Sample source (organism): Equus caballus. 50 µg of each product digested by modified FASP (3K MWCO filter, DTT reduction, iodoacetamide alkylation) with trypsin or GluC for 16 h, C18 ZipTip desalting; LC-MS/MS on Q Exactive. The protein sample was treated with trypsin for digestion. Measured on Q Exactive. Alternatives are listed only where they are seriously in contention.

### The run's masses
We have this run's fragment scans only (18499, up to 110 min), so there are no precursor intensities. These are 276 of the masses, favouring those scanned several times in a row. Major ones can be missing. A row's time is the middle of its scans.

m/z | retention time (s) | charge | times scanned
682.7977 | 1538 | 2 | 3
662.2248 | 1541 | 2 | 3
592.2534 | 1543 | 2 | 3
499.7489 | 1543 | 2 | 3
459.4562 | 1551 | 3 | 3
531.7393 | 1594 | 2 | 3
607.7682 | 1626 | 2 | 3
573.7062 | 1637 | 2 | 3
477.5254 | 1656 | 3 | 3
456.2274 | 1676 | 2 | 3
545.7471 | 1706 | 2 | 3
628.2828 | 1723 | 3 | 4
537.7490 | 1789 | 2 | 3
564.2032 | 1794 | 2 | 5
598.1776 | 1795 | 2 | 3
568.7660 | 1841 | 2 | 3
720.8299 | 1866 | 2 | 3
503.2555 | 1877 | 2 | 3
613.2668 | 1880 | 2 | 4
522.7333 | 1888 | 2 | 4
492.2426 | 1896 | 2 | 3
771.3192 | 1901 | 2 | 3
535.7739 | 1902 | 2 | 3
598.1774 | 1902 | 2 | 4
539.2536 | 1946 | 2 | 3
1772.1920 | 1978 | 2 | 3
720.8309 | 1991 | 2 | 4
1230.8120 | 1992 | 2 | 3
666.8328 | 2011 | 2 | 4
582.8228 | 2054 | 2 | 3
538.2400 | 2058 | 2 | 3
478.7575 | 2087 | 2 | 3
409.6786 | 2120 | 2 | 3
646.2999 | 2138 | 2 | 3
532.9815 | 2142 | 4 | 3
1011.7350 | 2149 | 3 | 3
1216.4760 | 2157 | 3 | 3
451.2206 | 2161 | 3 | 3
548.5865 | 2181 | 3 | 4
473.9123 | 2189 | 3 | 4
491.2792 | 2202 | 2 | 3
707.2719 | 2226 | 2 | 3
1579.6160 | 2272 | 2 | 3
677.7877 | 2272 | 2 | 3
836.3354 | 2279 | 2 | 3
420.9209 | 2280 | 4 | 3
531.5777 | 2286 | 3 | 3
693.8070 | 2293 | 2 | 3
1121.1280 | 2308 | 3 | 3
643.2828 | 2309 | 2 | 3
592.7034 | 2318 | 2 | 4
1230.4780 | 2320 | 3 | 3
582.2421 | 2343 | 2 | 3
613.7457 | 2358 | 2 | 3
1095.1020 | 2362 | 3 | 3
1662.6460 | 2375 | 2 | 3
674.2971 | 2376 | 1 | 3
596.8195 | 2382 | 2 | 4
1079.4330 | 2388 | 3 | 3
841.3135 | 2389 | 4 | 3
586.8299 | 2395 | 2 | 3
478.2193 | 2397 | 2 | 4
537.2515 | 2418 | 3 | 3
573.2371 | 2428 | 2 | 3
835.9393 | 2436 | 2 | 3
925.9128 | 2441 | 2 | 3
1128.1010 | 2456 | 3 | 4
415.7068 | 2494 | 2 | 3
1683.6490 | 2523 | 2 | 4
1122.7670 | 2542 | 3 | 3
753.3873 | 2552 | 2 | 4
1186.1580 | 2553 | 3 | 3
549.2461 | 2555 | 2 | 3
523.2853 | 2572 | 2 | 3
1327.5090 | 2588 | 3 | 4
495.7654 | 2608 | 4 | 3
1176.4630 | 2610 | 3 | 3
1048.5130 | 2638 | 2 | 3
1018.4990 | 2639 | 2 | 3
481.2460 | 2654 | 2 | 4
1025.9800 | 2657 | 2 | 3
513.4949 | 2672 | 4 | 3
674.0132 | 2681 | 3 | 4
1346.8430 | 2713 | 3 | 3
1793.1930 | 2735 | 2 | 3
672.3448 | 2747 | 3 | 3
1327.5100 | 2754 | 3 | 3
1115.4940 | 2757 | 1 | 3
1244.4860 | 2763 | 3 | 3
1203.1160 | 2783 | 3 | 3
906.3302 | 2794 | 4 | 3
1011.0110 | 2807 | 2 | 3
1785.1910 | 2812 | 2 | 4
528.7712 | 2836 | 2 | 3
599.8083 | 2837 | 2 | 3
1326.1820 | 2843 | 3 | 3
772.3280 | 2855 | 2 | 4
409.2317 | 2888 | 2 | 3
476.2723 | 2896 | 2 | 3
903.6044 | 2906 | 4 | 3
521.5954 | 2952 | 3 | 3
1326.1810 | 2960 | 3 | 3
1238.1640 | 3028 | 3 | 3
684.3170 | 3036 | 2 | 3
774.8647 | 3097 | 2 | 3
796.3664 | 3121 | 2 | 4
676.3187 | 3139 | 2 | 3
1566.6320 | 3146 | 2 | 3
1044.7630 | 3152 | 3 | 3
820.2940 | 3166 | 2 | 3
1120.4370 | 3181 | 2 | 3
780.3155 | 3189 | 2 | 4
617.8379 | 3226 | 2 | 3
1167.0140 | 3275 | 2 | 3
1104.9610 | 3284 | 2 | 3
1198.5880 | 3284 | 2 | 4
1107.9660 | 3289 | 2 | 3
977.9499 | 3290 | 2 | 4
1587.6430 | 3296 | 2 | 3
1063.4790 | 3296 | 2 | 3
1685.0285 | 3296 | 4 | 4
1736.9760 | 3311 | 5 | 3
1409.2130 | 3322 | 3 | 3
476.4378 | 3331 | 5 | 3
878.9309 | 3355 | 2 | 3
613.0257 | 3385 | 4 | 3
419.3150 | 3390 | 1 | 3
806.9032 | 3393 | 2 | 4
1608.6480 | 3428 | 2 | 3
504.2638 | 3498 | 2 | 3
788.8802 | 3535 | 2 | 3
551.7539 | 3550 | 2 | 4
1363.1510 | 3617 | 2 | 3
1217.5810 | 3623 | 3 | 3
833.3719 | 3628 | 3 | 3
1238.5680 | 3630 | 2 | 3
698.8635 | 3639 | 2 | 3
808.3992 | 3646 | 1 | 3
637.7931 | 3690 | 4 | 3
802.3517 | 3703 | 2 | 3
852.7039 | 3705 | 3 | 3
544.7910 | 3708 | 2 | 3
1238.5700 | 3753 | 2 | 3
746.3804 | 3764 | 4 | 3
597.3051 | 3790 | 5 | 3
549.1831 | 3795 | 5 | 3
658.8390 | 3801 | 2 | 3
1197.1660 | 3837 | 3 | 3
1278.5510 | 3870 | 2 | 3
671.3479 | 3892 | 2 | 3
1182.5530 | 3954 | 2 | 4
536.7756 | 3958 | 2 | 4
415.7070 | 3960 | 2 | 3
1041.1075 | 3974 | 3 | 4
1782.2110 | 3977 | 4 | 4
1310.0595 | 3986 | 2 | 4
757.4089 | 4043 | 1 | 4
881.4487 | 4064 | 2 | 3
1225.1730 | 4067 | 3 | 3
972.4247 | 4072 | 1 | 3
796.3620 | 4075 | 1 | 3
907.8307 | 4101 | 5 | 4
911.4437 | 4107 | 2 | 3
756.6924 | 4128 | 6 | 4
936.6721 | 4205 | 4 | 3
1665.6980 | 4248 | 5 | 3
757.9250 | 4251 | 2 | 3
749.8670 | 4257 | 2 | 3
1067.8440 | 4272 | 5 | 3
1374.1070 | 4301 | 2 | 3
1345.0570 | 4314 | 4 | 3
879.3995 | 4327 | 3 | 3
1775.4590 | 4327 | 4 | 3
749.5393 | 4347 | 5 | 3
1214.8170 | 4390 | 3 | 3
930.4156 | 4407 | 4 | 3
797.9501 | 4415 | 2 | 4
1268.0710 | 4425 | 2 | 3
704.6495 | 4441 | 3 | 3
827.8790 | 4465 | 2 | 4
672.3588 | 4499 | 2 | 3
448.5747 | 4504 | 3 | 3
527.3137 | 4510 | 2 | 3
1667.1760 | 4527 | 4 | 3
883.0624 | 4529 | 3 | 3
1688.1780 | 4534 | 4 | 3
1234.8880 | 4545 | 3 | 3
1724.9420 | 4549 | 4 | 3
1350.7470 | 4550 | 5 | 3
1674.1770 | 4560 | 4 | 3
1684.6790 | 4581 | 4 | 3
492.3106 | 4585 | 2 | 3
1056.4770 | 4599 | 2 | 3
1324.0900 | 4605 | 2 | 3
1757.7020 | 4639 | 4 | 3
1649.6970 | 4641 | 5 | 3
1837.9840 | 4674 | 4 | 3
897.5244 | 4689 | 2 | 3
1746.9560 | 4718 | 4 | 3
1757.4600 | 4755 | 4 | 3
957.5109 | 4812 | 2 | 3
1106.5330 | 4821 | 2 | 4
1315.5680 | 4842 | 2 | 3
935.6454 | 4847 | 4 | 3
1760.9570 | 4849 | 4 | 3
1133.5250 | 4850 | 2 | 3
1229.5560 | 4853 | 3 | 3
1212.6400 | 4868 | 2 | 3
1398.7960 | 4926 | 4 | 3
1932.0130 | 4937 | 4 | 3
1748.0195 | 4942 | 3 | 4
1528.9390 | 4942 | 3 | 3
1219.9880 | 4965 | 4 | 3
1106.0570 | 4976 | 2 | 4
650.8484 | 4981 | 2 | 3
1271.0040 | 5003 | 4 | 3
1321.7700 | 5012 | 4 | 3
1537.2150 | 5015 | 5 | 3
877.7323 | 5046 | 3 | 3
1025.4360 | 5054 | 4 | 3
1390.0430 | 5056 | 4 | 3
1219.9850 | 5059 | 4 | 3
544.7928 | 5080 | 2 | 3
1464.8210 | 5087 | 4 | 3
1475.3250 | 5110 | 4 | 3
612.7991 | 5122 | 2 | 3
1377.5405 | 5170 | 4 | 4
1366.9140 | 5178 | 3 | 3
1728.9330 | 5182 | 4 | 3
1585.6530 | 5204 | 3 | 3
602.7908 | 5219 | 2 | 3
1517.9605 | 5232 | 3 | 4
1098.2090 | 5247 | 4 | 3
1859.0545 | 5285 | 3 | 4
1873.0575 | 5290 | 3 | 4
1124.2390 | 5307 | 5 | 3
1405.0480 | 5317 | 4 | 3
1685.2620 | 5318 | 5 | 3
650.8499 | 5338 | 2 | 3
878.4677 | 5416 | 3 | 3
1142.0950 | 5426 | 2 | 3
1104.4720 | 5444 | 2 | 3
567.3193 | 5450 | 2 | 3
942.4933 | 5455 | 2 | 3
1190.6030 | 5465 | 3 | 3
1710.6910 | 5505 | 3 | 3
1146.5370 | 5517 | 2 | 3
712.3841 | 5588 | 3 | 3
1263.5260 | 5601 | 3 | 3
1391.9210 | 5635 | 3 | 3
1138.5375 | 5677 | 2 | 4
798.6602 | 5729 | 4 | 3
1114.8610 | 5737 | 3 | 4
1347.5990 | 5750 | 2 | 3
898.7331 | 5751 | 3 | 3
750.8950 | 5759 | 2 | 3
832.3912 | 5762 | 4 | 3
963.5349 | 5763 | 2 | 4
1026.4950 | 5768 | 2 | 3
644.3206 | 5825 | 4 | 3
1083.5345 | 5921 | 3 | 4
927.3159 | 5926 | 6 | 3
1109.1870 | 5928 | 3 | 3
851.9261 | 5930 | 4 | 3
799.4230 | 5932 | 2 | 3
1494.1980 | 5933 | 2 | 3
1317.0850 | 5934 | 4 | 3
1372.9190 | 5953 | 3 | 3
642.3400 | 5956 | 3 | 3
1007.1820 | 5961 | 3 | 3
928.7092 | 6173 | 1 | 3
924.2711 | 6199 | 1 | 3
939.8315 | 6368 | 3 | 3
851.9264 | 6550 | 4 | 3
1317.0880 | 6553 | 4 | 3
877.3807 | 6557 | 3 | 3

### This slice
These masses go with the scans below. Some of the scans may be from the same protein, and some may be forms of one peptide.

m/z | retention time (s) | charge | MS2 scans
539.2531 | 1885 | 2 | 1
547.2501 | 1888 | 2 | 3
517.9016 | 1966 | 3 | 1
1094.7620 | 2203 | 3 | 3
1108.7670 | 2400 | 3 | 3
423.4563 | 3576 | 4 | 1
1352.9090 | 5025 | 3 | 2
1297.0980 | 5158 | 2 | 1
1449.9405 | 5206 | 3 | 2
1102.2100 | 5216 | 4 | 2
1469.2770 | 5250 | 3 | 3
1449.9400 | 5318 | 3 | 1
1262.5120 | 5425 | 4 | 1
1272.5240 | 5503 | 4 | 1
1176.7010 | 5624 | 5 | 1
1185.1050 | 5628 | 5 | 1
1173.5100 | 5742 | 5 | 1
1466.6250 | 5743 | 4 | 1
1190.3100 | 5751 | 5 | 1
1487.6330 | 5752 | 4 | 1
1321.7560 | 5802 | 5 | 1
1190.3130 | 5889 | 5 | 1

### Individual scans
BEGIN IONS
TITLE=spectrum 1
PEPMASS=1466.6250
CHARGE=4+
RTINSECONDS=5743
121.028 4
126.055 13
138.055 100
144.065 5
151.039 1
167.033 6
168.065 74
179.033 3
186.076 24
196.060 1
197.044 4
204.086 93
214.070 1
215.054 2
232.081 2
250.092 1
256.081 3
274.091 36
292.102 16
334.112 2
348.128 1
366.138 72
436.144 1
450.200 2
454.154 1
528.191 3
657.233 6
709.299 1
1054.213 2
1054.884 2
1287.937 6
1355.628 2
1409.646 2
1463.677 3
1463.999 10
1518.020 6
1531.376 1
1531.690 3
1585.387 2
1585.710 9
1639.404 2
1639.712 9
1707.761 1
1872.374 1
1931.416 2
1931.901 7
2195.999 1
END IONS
Matches: unknown

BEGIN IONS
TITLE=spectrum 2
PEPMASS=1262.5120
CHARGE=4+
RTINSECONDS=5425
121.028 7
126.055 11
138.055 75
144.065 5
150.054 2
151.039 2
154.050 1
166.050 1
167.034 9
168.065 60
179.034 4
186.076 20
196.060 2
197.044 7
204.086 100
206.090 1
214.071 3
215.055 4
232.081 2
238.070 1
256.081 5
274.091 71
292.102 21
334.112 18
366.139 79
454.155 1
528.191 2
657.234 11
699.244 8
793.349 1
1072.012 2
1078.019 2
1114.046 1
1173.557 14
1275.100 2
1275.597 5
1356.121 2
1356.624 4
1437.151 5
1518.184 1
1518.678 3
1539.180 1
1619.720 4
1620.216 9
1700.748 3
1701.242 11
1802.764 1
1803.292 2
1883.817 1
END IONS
Matches: none found

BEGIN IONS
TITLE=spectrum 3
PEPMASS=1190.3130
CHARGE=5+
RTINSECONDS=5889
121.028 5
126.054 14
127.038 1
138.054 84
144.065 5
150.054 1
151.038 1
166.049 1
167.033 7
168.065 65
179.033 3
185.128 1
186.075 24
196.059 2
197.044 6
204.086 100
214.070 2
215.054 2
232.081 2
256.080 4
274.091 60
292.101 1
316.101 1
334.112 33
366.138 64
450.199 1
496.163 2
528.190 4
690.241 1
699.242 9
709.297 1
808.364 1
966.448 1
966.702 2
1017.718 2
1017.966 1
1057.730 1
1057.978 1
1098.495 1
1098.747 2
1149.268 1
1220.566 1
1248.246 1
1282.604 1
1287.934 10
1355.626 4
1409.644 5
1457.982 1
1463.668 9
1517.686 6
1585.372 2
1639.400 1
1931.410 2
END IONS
Matches: unassigned

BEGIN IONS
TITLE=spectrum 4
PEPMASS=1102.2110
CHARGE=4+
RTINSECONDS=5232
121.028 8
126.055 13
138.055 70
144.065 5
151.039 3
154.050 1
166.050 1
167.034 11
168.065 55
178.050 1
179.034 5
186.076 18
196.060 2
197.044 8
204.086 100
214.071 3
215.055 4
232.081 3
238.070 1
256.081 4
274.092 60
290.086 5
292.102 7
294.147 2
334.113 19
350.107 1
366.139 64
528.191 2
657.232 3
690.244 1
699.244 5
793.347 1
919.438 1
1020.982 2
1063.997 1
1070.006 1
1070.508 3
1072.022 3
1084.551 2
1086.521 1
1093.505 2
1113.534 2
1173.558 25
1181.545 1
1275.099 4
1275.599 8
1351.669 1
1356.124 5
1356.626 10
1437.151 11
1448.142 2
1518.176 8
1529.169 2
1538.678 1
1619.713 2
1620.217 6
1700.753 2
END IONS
Matches: no reliable match

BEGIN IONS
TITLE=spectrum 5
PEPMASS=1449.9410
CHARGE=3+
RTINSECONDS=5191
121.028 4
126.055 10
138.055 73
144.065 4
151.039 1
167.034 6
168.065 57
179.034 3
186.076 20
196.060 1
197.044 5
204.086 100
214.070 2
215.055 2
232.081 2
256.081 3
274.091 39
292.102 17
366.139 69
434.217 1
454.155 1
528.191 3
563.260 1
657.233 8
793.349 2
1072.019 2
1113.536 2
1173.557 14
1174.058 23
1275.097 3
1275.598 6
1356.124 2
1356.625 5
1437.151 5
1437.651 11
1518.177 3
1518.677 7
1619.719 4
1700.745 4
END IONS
Matches: not identified

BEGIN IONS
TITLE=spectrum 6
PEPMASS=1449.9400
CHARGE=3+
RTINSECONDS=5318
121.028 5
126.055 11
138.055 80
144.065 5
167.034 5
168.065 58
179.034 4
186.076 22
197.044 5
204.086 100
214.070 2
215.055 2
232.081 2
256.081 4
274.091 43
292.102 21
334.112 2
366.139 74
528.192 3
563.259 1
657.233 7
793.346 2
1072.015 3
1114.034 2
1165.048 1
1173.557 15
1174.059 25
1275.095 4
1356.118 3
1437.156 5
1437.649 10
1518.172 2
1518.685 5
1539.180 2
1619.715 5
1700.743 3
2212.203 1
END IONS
Matches: not identified

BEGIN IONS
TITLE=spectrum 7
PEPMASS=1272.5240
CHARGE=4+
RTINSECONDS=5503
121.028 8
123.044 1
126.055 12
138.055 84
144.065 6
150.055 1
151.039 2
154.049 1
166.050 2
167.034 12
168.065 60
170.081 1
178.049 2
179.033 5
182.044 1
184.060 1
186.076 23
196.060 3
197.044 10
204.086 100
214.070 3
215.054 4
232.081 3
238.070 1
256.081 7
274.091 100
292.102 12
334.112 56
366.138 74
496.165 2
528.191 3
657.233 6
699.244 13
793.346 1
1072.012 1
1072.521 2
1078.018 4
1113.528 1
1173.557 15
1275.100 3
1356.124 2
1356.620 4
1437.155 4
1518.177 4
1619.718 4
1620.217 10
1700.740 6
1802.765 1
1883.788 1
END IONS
Matches: no peptide assigned

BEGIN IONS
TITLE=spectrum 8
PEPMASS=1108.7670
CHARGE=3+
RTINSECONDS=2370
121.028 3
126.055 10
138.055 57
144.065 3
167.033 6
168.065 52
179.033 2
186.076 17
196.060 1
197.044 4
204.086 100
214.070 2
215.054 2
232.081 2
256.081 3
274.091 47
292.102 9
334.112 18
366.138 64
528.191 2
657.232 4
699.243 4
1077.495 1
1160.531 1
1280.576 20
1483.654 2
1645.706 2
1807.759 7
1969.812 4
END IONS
Matches: no reliable match

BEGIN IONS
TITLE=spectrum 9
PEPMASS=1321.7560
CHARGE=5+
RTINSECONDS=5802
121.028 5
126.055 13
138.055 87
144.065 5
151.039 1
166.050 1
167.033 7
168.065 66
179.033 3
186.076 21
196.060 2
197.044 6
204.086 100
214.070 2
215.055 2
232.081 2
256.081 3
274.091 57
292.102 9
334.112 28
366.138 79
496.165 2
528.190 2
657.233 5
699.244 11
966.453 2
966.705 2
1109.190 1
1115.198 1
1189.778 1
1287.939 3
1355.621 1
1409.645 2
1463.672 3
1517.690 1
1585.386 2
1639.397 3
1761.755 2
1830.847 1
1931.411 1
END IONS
Matches: no reliable match

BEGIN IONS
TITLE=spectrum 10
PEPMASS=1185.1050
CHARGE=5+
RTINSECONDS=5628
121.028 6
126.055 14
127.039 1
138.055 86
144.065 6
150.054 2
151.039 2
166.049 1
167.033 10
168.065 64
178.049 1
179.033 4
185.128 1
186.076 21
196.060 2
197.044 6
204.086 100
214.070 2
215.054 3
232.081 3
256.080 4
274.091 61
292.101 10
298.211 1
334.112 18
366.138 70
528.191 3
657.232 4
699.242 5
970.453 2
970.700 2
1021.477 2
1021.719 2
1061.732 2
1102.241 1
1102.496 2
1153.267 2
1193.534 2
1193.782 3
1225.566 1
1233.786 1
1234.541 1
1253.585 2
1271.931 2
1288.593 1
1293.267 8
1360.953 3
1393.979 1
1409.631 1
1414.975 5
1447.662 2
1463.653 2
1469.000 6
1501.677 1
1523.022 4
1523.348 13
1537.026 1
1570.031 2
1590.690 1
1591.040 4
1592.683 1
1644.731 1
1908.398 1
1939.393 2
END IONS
Matches: no confident match

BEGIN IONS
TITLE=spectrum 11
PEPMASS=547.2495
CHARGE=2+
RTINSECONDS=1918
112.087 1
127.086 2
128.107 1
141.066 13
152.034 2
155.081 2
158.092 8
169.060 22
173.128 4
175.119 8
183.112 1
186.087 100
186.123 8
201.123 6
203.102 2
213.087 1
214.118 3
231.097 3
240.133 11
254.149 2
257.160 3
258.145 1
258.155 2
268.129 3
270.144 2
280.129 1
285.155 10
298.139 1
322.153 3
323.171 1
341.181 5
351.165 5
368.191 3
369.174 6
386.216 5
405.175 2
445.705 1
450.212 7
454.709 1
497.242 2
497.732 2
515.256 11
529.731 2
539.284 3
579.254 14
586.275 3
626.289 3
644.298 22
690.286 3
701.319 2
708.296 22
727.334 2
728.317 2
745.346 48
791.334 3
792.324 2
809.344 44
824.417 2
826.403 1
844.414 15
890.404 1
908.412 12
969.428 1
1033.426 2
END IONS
Matches:
1) ANVTEEQM[+15.9949]R, probability 99%
Source protein: Lipocalin/cytosolic fatty-acid binding domain-containing protein (LOC100050100, A0A9L0RPN5)
Annotated peaks: b2 at 186.09, y6-CH4SO at 745.35, y6 at 809.34, y5 at 708.30, y5-CH4SO at 644.30, b2-NH3 at 169.06, y7-CH4SO at 844.41, y4 at 579.25, y7 at 908.41, y4-CH4SO at 515.26, b3 at 285.16, a2 at 158.09, y1 at 175.12, int(NV-CO) at 186.12, y3 at 450.21, b4-NH3 at 369.17, int(VT) at 201.12, y3-CH4SO at 386.22, int(VT-CO) at 173.13, a3 at 257.16, y6-H2O at 791.33, int(NV) at 214.12, y2 at 322.15, b3-NH3 at 268.13, y5-H2O at 690.29, b4-H2O at 368.19, int(TE) at 231.10, int(TE-CO) at 203.10, y2-CH4SO at 258.16, y6-NH3 at 792.32, y6++ at 405.18, int(VT-H2O) at 183.11, y7-H2O++ at 445.71, int(TE-H2O) at 213.09, y7-H2O at 890.40, imm R-NH3 at 112.09, y7++ at 454.71

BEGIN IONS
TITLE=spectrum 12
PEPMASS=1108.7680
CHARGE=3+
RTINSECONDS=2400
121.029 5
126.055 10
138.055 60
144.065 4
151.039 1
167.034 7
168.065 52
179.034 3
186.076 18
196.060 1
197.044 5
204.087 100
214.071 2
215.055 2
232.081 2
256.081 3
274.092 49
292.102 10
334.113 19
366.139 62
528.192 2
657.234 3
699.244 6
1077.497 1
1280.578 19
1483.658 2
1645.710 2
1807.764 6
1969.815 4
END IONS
Matches: unknown

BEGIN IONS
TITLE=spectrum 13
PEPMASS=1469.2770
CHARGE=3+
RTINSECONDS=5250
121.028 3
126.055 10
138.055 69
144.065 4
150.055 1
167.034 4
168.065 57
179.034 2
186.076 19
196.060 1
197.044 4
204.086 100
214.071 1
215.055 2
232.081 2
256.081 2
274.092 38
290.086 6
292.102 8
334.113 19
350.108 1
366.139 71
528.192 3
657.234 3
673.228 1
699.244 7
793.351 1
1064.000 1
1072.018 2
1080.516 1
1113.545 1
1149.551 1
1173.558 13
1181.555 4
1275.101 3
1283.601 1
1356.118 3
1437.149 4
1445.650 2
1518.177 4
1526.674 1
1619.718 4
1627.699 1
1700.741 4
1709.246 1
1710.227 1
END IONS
Matches: no peptide assigned

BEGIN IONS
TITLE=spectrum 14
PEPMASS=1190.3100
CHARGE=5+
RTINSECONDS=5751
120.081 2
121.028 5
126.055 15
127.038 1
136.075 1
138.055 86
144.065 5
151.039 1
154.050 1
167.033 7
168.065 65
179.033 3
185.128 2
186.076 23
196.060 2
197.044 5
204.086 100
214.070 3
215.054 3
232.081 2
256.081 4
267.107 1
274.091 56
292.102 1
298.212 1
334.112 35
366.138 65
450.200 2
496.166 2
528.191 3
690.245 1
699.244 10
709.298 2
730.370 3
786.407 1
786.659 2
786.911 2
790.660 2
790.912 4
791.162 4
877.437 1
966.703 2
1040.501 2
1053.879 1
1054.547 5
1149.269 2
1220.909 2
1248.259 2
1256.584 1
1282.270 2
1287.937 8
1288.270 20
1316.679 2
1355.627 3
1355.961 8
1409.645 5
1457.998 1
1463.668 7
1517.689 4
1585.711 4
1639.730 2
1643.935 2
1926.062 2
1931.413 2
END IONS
Matches: unknown

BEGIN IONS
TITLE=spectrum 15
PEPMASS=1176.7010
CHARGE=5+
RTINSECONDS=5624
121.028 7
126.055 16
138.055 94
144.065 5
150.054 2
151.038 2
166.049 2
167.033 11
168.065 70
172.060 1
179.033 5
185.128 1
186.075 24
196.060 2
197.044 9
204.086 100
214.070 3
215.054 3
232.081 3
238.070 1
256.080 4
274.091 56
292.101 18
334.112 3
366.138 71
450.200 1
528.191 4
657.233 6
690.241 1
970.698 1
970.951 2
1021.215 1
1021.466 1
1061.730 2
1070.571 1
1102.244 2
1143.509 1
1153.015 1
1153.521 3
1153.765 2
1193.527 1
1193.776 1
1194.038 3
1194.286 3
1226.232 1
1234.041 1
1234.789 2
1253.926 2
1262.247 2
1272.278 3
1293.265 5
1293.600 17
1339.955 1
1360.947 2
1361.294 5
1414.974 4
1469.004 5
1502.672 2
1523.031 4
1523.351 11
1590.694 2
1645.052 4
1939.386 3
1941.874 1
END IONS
Matches: unidentified

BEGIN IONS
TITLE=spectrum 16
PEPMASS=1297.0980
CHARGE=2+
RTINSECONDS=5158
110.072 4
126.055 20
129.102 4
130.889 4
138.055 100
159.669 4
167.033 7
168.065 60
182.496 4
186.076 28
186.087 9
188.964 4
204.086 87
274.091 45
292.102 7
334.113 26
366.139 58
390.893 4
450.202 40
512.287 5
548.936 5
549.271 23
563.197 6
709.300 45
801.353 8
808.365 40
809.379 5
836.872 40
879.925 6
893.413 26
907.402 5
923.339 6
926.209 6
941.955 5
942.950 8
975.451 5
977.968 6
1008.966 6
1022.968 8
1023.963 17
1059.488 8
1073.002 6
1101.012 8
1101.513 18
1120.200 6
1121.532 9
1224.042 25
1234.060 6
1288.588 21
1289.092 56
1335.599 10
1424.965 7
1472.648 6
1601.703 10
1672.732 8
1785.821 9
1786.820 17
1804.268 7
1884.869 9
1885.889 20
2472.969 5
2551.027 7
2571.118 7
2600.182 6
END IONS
Matches:
1) ANVTEEQMREFHEAIVC[+57.0215]VGMDK, probability 99%
Source protein: Lipocalin/cytosolic fatty-acid binding domain-containing protein (LOC100050100, A0A9L0RPN5)
Annotated peaks: prec-NH3++ 13C at 1289.09, y6 at 709.30, y4 at 450.20, y7 at 808.37, b14++ at 836.87, b15++ at 893.41, b21++ at 1224.04, y5 at 549.27, prec-NH3++ at 1288.59, b19++ 13C at 1101.51, b15 13C at 1786.82, b11 at 1335.60, b13 at 1601.70, b15 at 1785.82, y10 at 1121.53, b2 at 186.09, b17++ at 1022.97, b16++ at 942.95, b14 at 1672.73, b9 at 1059.49, b19++ at 1101.01, b13++ at 801.35, b12 at 1472.65, y16++ at 975.45, imm H at 110.07, y1-H2O at 129.10

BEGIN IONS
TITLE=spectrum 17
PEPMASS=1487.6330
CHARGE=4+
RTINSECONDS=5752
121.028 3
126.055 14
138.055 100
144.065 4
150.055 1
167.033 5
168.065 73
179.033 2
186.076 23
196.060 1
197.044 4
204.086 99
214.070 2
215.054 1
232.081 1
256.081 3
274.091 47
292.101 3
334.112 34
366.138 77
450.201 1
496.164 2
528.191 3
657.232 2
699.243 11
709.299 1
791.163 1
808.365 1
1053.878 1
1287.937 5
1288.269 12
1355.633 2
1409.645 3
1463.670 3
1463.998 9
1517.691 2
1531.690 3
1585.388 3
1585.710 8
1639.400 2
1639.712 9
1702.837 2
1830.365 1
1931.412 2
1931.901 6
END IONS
Matches: none found

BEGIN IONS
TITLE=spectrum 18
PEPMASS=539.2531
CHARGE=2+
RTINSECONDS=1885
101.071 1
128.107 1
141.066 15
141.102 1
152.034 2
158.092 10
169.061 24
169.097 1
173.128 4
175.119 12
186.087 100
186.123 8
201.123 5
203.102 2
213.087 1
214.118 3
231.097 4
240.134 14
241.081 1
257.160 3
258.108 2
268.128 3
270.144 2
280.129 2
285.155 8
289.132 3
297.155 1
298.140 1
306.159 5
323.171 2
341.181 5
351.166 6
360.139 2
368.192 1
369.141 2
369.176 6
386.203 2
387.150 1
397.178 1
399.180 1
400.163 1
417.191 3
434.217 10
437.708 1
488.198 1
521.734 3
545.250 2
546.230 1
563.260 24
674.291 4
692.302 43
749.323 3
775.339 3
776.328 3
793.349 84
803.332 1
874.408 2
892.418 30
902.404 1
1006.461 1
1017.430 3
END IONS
Relative to scan 11, the neutral mass is about 15.99 Da lighter. The peaks in common include that scan's b2, b3 and y1. Shifted by that mass: scan 11's y2 to 306.16, y3 to 434.22, y4 to 563.26, y5 to 692.30, y6 to 793.35.
Matches:
1) ANVTEEQMR, probability 99%
Source protein: Lipocalin/cytosolic fatty-acid binding domain-containing protein (LOC100050100, A0A9L0RPN5)
Annotated peaks: b2 at 186.09, y6 at 793.35, y5 at 692.30, y7 at 892.42, b2-NH3 at 169.06, y4 at 563.26, y1 at 175.12, y3 at 434.22, a2 at 158.09, int(NV-CO) at 186.12, b3 at 285.16, b4-NH3 at 369.18, y2 at 306.16, int(VT) at 201.12, y5-H2O at 674.29, int(VT-CO) at 173.13, int(TE) at 231.10, b3-NH3 at 268.13, int(NV) at 214.12, a3 at 257.16, y6-H2O at 775.34, y2-NH3 at 289.13, y6-NH3 at 776.33, y3-NH3 at 417.19, y4-H2O at 545.25, b4 at 386.20, int(TE-CO) at 203.10, y7-H2O at 874.41, int(EQ) at 258.11, int(EEQ-H2O) at 369.14, int(TEE) at 360.14, y7-H2O++ at 437.71, imm Q at 101.07, b4-H2O at 368.19, int(EEQ) at 387.15, y4-NH3 at 546.23, int(TEEQ) at 488.20, y6++ at 397.18, y8 at 1006.46, int(TE-H2O) at 213.09

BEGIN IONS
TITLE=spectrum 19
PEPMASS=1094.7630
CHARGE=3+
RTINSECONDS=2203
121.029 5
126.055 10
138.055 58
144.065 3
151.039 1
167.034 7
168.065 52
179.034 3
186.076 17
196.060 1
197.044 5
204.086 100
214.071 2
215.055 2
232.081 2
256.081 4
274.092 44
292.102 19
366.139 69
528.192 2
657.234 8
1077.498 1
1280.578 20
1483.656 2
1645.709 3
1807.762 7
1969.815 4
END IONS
Matches: unidentified

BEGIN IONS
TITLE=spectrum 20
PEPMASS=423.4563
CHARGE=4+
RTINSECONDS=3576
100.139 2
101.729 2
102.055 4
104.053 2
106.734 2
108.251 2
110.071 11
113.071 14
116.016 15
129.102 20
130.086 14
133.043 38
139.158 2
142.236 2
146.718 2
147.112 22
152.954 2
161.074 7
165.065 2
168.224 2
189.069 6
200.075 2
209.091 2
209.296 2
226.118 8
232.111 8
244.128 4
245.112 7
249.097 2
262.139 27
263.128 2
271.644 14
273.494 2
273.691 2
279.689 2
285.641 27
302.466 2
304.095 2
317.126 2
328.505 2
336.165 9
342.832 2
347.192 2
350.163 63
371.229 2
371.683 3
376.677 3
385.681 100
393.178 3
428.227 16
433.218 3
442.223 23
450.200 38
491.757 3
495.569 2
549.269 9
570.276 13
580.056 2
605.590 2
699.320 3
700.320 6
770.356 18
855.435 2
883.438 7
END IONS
Compared with scan 16, the neutral mass is about 902.39 Da lighter. Shared peaks include scan 16's y4 and y5. Moved by the same mass, divided by the ion's charge: that scan's b11 to 433.22 (b3 here), b12 to 570.28 (b4 here), b13 to 699.32 (b5 here), b13++ to 350.16 (b5++ here), b14 to 770.36 (b6 here).
Matches:
1) REFHEAIVC[+57.0215]VGMDK, probability 99%
Source protein: Lipocalin/cytosolic fatty-acid binding domain-containing protein (LOC100050100, A0A9L0RPN5)
Annotated peaks: b6++ at 385.68, b5++ at 350.16, y4 at 450.20, imm C(cam) at 133.04, b4++ at 285.64, y2 at 262.14, b7++ at 442.22, y1 at 147.11, y1-H2O at 129.10, b6 at 770.36, y1-NH3 at 130.09, b4 at 570.28, imm H at 110.07, y5 at 549.27, b7 at 883.44, int(GM-CO) at 161.07, y2-NH3 at 245.11, int(GM) at 189.07, y2-H2O at 244.13, imm E at 102.06, b8++ at 491.76, b3 at 433.22, y3 at 393.18, b5 at 699.32, b6-H2O++ at 376.68, imm M at 104.05, int(C[+57.0215]VG) at 317.13, int(GMD) at 304.10

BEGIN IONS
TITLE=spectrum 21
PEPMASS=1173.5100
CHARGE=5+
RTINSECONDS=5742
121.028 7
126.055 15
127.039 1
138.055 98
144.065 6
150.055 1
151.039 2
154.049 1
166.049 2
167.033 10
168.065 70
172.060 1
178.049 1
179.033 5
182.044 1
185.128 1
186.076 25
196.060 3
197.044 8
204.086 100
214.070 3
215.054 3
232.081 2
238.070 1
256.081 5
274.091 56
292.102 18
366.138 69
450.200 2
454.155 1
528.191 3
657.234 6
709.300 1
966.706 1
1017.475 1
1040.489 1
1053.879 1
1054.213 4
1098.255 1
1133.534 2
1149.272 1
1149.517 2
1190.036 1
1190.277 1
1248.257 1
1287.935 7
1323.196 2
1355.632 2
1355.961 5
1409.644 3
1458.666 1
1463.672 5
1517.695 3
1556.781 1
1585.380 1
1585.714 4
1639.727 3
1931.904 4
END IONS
Matches: no reliable match

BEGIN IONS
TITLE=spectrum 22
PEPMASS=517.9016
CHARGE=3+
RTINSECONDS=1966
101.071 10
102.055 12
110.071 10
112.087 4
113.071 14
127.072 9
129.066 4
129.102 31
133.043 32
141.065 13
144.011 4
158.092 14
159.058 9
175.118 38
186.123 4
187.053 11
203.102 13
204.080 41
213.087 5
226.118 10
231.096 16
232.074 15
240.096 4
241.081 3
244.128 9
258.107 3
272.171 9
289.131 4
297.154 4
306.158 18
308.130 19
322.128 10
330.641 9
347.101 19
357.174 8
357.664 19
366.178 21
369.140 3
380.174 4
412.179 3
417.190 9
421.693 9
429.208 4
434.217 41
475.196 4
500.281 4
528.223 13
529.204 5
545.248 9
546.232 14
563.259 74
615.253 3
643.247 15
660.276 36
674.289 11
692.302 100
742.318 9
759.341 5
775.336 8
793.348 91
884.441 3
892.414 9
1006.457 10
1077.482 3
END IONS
Relative to scan 18, this peptide measures about 474.19 Da heavier. Recurring here: that scan's y1, y2, y3, y4, y5, y6, y7 and y8. Shifted by that mass: scan 18's b2 to 660.28 (b6 here), b3 to 759.34 (b7 here).
Matches:
1) C[+57.0215]ADKANVTEEQMR, probability 99%
Source protein: Lipocalin/cytosolic fatty-acid binding domain-containing protein (LOC100050100, A0A9L0RPN5)
Annotated peaks: y5 at 692.30, y6 at 793.35, y4 at 563.26, a2 at 204.08, y3 at 434.22, y1 at 175.12, b6 at 660.28, a1 at 133.04, b3 at 347.10, y2 at 306.16, int(TE) at 231.10, b2 at 232.07, b6-NH3 at 643.25, y1-NH3 at 158.09, b5 at 546.23, b5-H2O at 528.22, int(TE-CO) at 203.10, imm E at 102.06, y5-H2O at 674.29, y8 at 1006.46, b6-NH3++ at 322.13, imm Q at 101.07, y4-H2O at 545.25, b8-H2O++ at 421.69, y3-NH3 at 417.19, b7-NH3 at 742.32, b6++ at 330.64, int(DK) at 244.13, y7 at 892.41, y6-H2O at 775.34, int(TE-H2O) at 213.09, b7 at 759.34, b5-NH3 at 529.20, int(DKAN) at 429.21, b4 at 475.20, y2-NH3 at 289.13, b7++ at 380.17, imm R-NH3 at 112.09, int(EQ-H2O) at 240.10, b11-NH3++ at 615.25, int(EQ) at 258.11

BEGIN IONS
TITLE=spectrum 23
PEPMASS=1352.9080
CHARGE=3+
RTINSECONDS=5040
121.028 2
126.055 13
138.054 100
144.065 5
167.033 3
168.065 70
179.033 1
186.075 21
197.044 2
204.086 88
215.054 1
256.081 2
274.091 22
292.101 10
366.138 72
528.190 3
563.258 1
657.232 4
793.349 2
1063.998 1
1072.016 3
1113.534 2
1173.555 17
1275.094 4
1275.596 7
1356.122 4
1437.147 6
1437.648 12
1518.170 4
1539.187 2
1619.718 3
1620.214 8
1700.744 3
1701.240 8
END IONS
Matches: no reliable match

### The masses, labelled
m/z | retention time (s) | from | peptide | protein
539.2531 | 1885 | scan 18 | ANVTEEQMR | Lipocalin/cytosolic fatty-acid binding domain-containing protein (A0A9L0RPN5)
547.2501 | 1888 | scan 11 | ANVTEEQM[+15.9949]R | Lipocalin/cytosolic fatty-acid binding domain-containing protein (A0A9L0RPN5)
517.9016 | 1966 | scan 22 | C[+57.0215]ADKANVTEEQMR | Lipocalin/cytosolic fatty-acid binding domain-containing protein (A0A9L0RPN5)
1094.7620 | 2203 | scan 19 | unknown | -
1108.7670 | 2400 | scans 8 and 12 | unknown | -
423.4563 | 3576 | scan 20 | REFHEAIVC[+57.0215]VGMDK | Lipocalin/cytosolic fatty-acid binding domain-containing protein (A0A9L0RPN5)
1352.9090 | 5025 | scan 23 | unknown | -
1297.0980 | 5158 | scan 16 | ANVTEEQMREFHEAIVC[+57.0215]VGMDK | Lipocalin/cytosolic fatty-acid binding domain-containing protein (A0A9L0RPN5)
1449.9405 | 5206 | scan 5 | unknown | -
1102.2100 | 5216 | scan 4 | unknown | -
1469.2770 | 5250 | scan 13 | unknown | -
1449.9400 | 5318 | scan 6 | unknown | -
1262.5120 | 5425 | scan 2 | unknown | -
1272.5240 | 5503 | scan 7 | unknown | -
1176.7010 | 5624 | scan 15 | unknown | -
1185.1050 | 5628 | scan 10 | unknown | -
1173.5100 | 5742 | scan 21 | unknown | -
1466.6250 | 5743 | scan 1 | unknown | -
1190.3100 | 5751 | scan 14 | unknown | -
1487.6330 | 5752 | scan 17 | unknown | -
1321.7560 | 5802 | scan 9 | unknown | -
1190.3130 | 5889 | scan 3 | unknown | -

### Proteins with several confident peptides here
- Scans 11, 16, 18, 20 and 22: 4 peptides of Lipocalin/cytosolic fatty-acid binding domain-containing protein (LOC100050100, A0A9L0RPN5). These scans cover residues 145-170 of its 201 residues.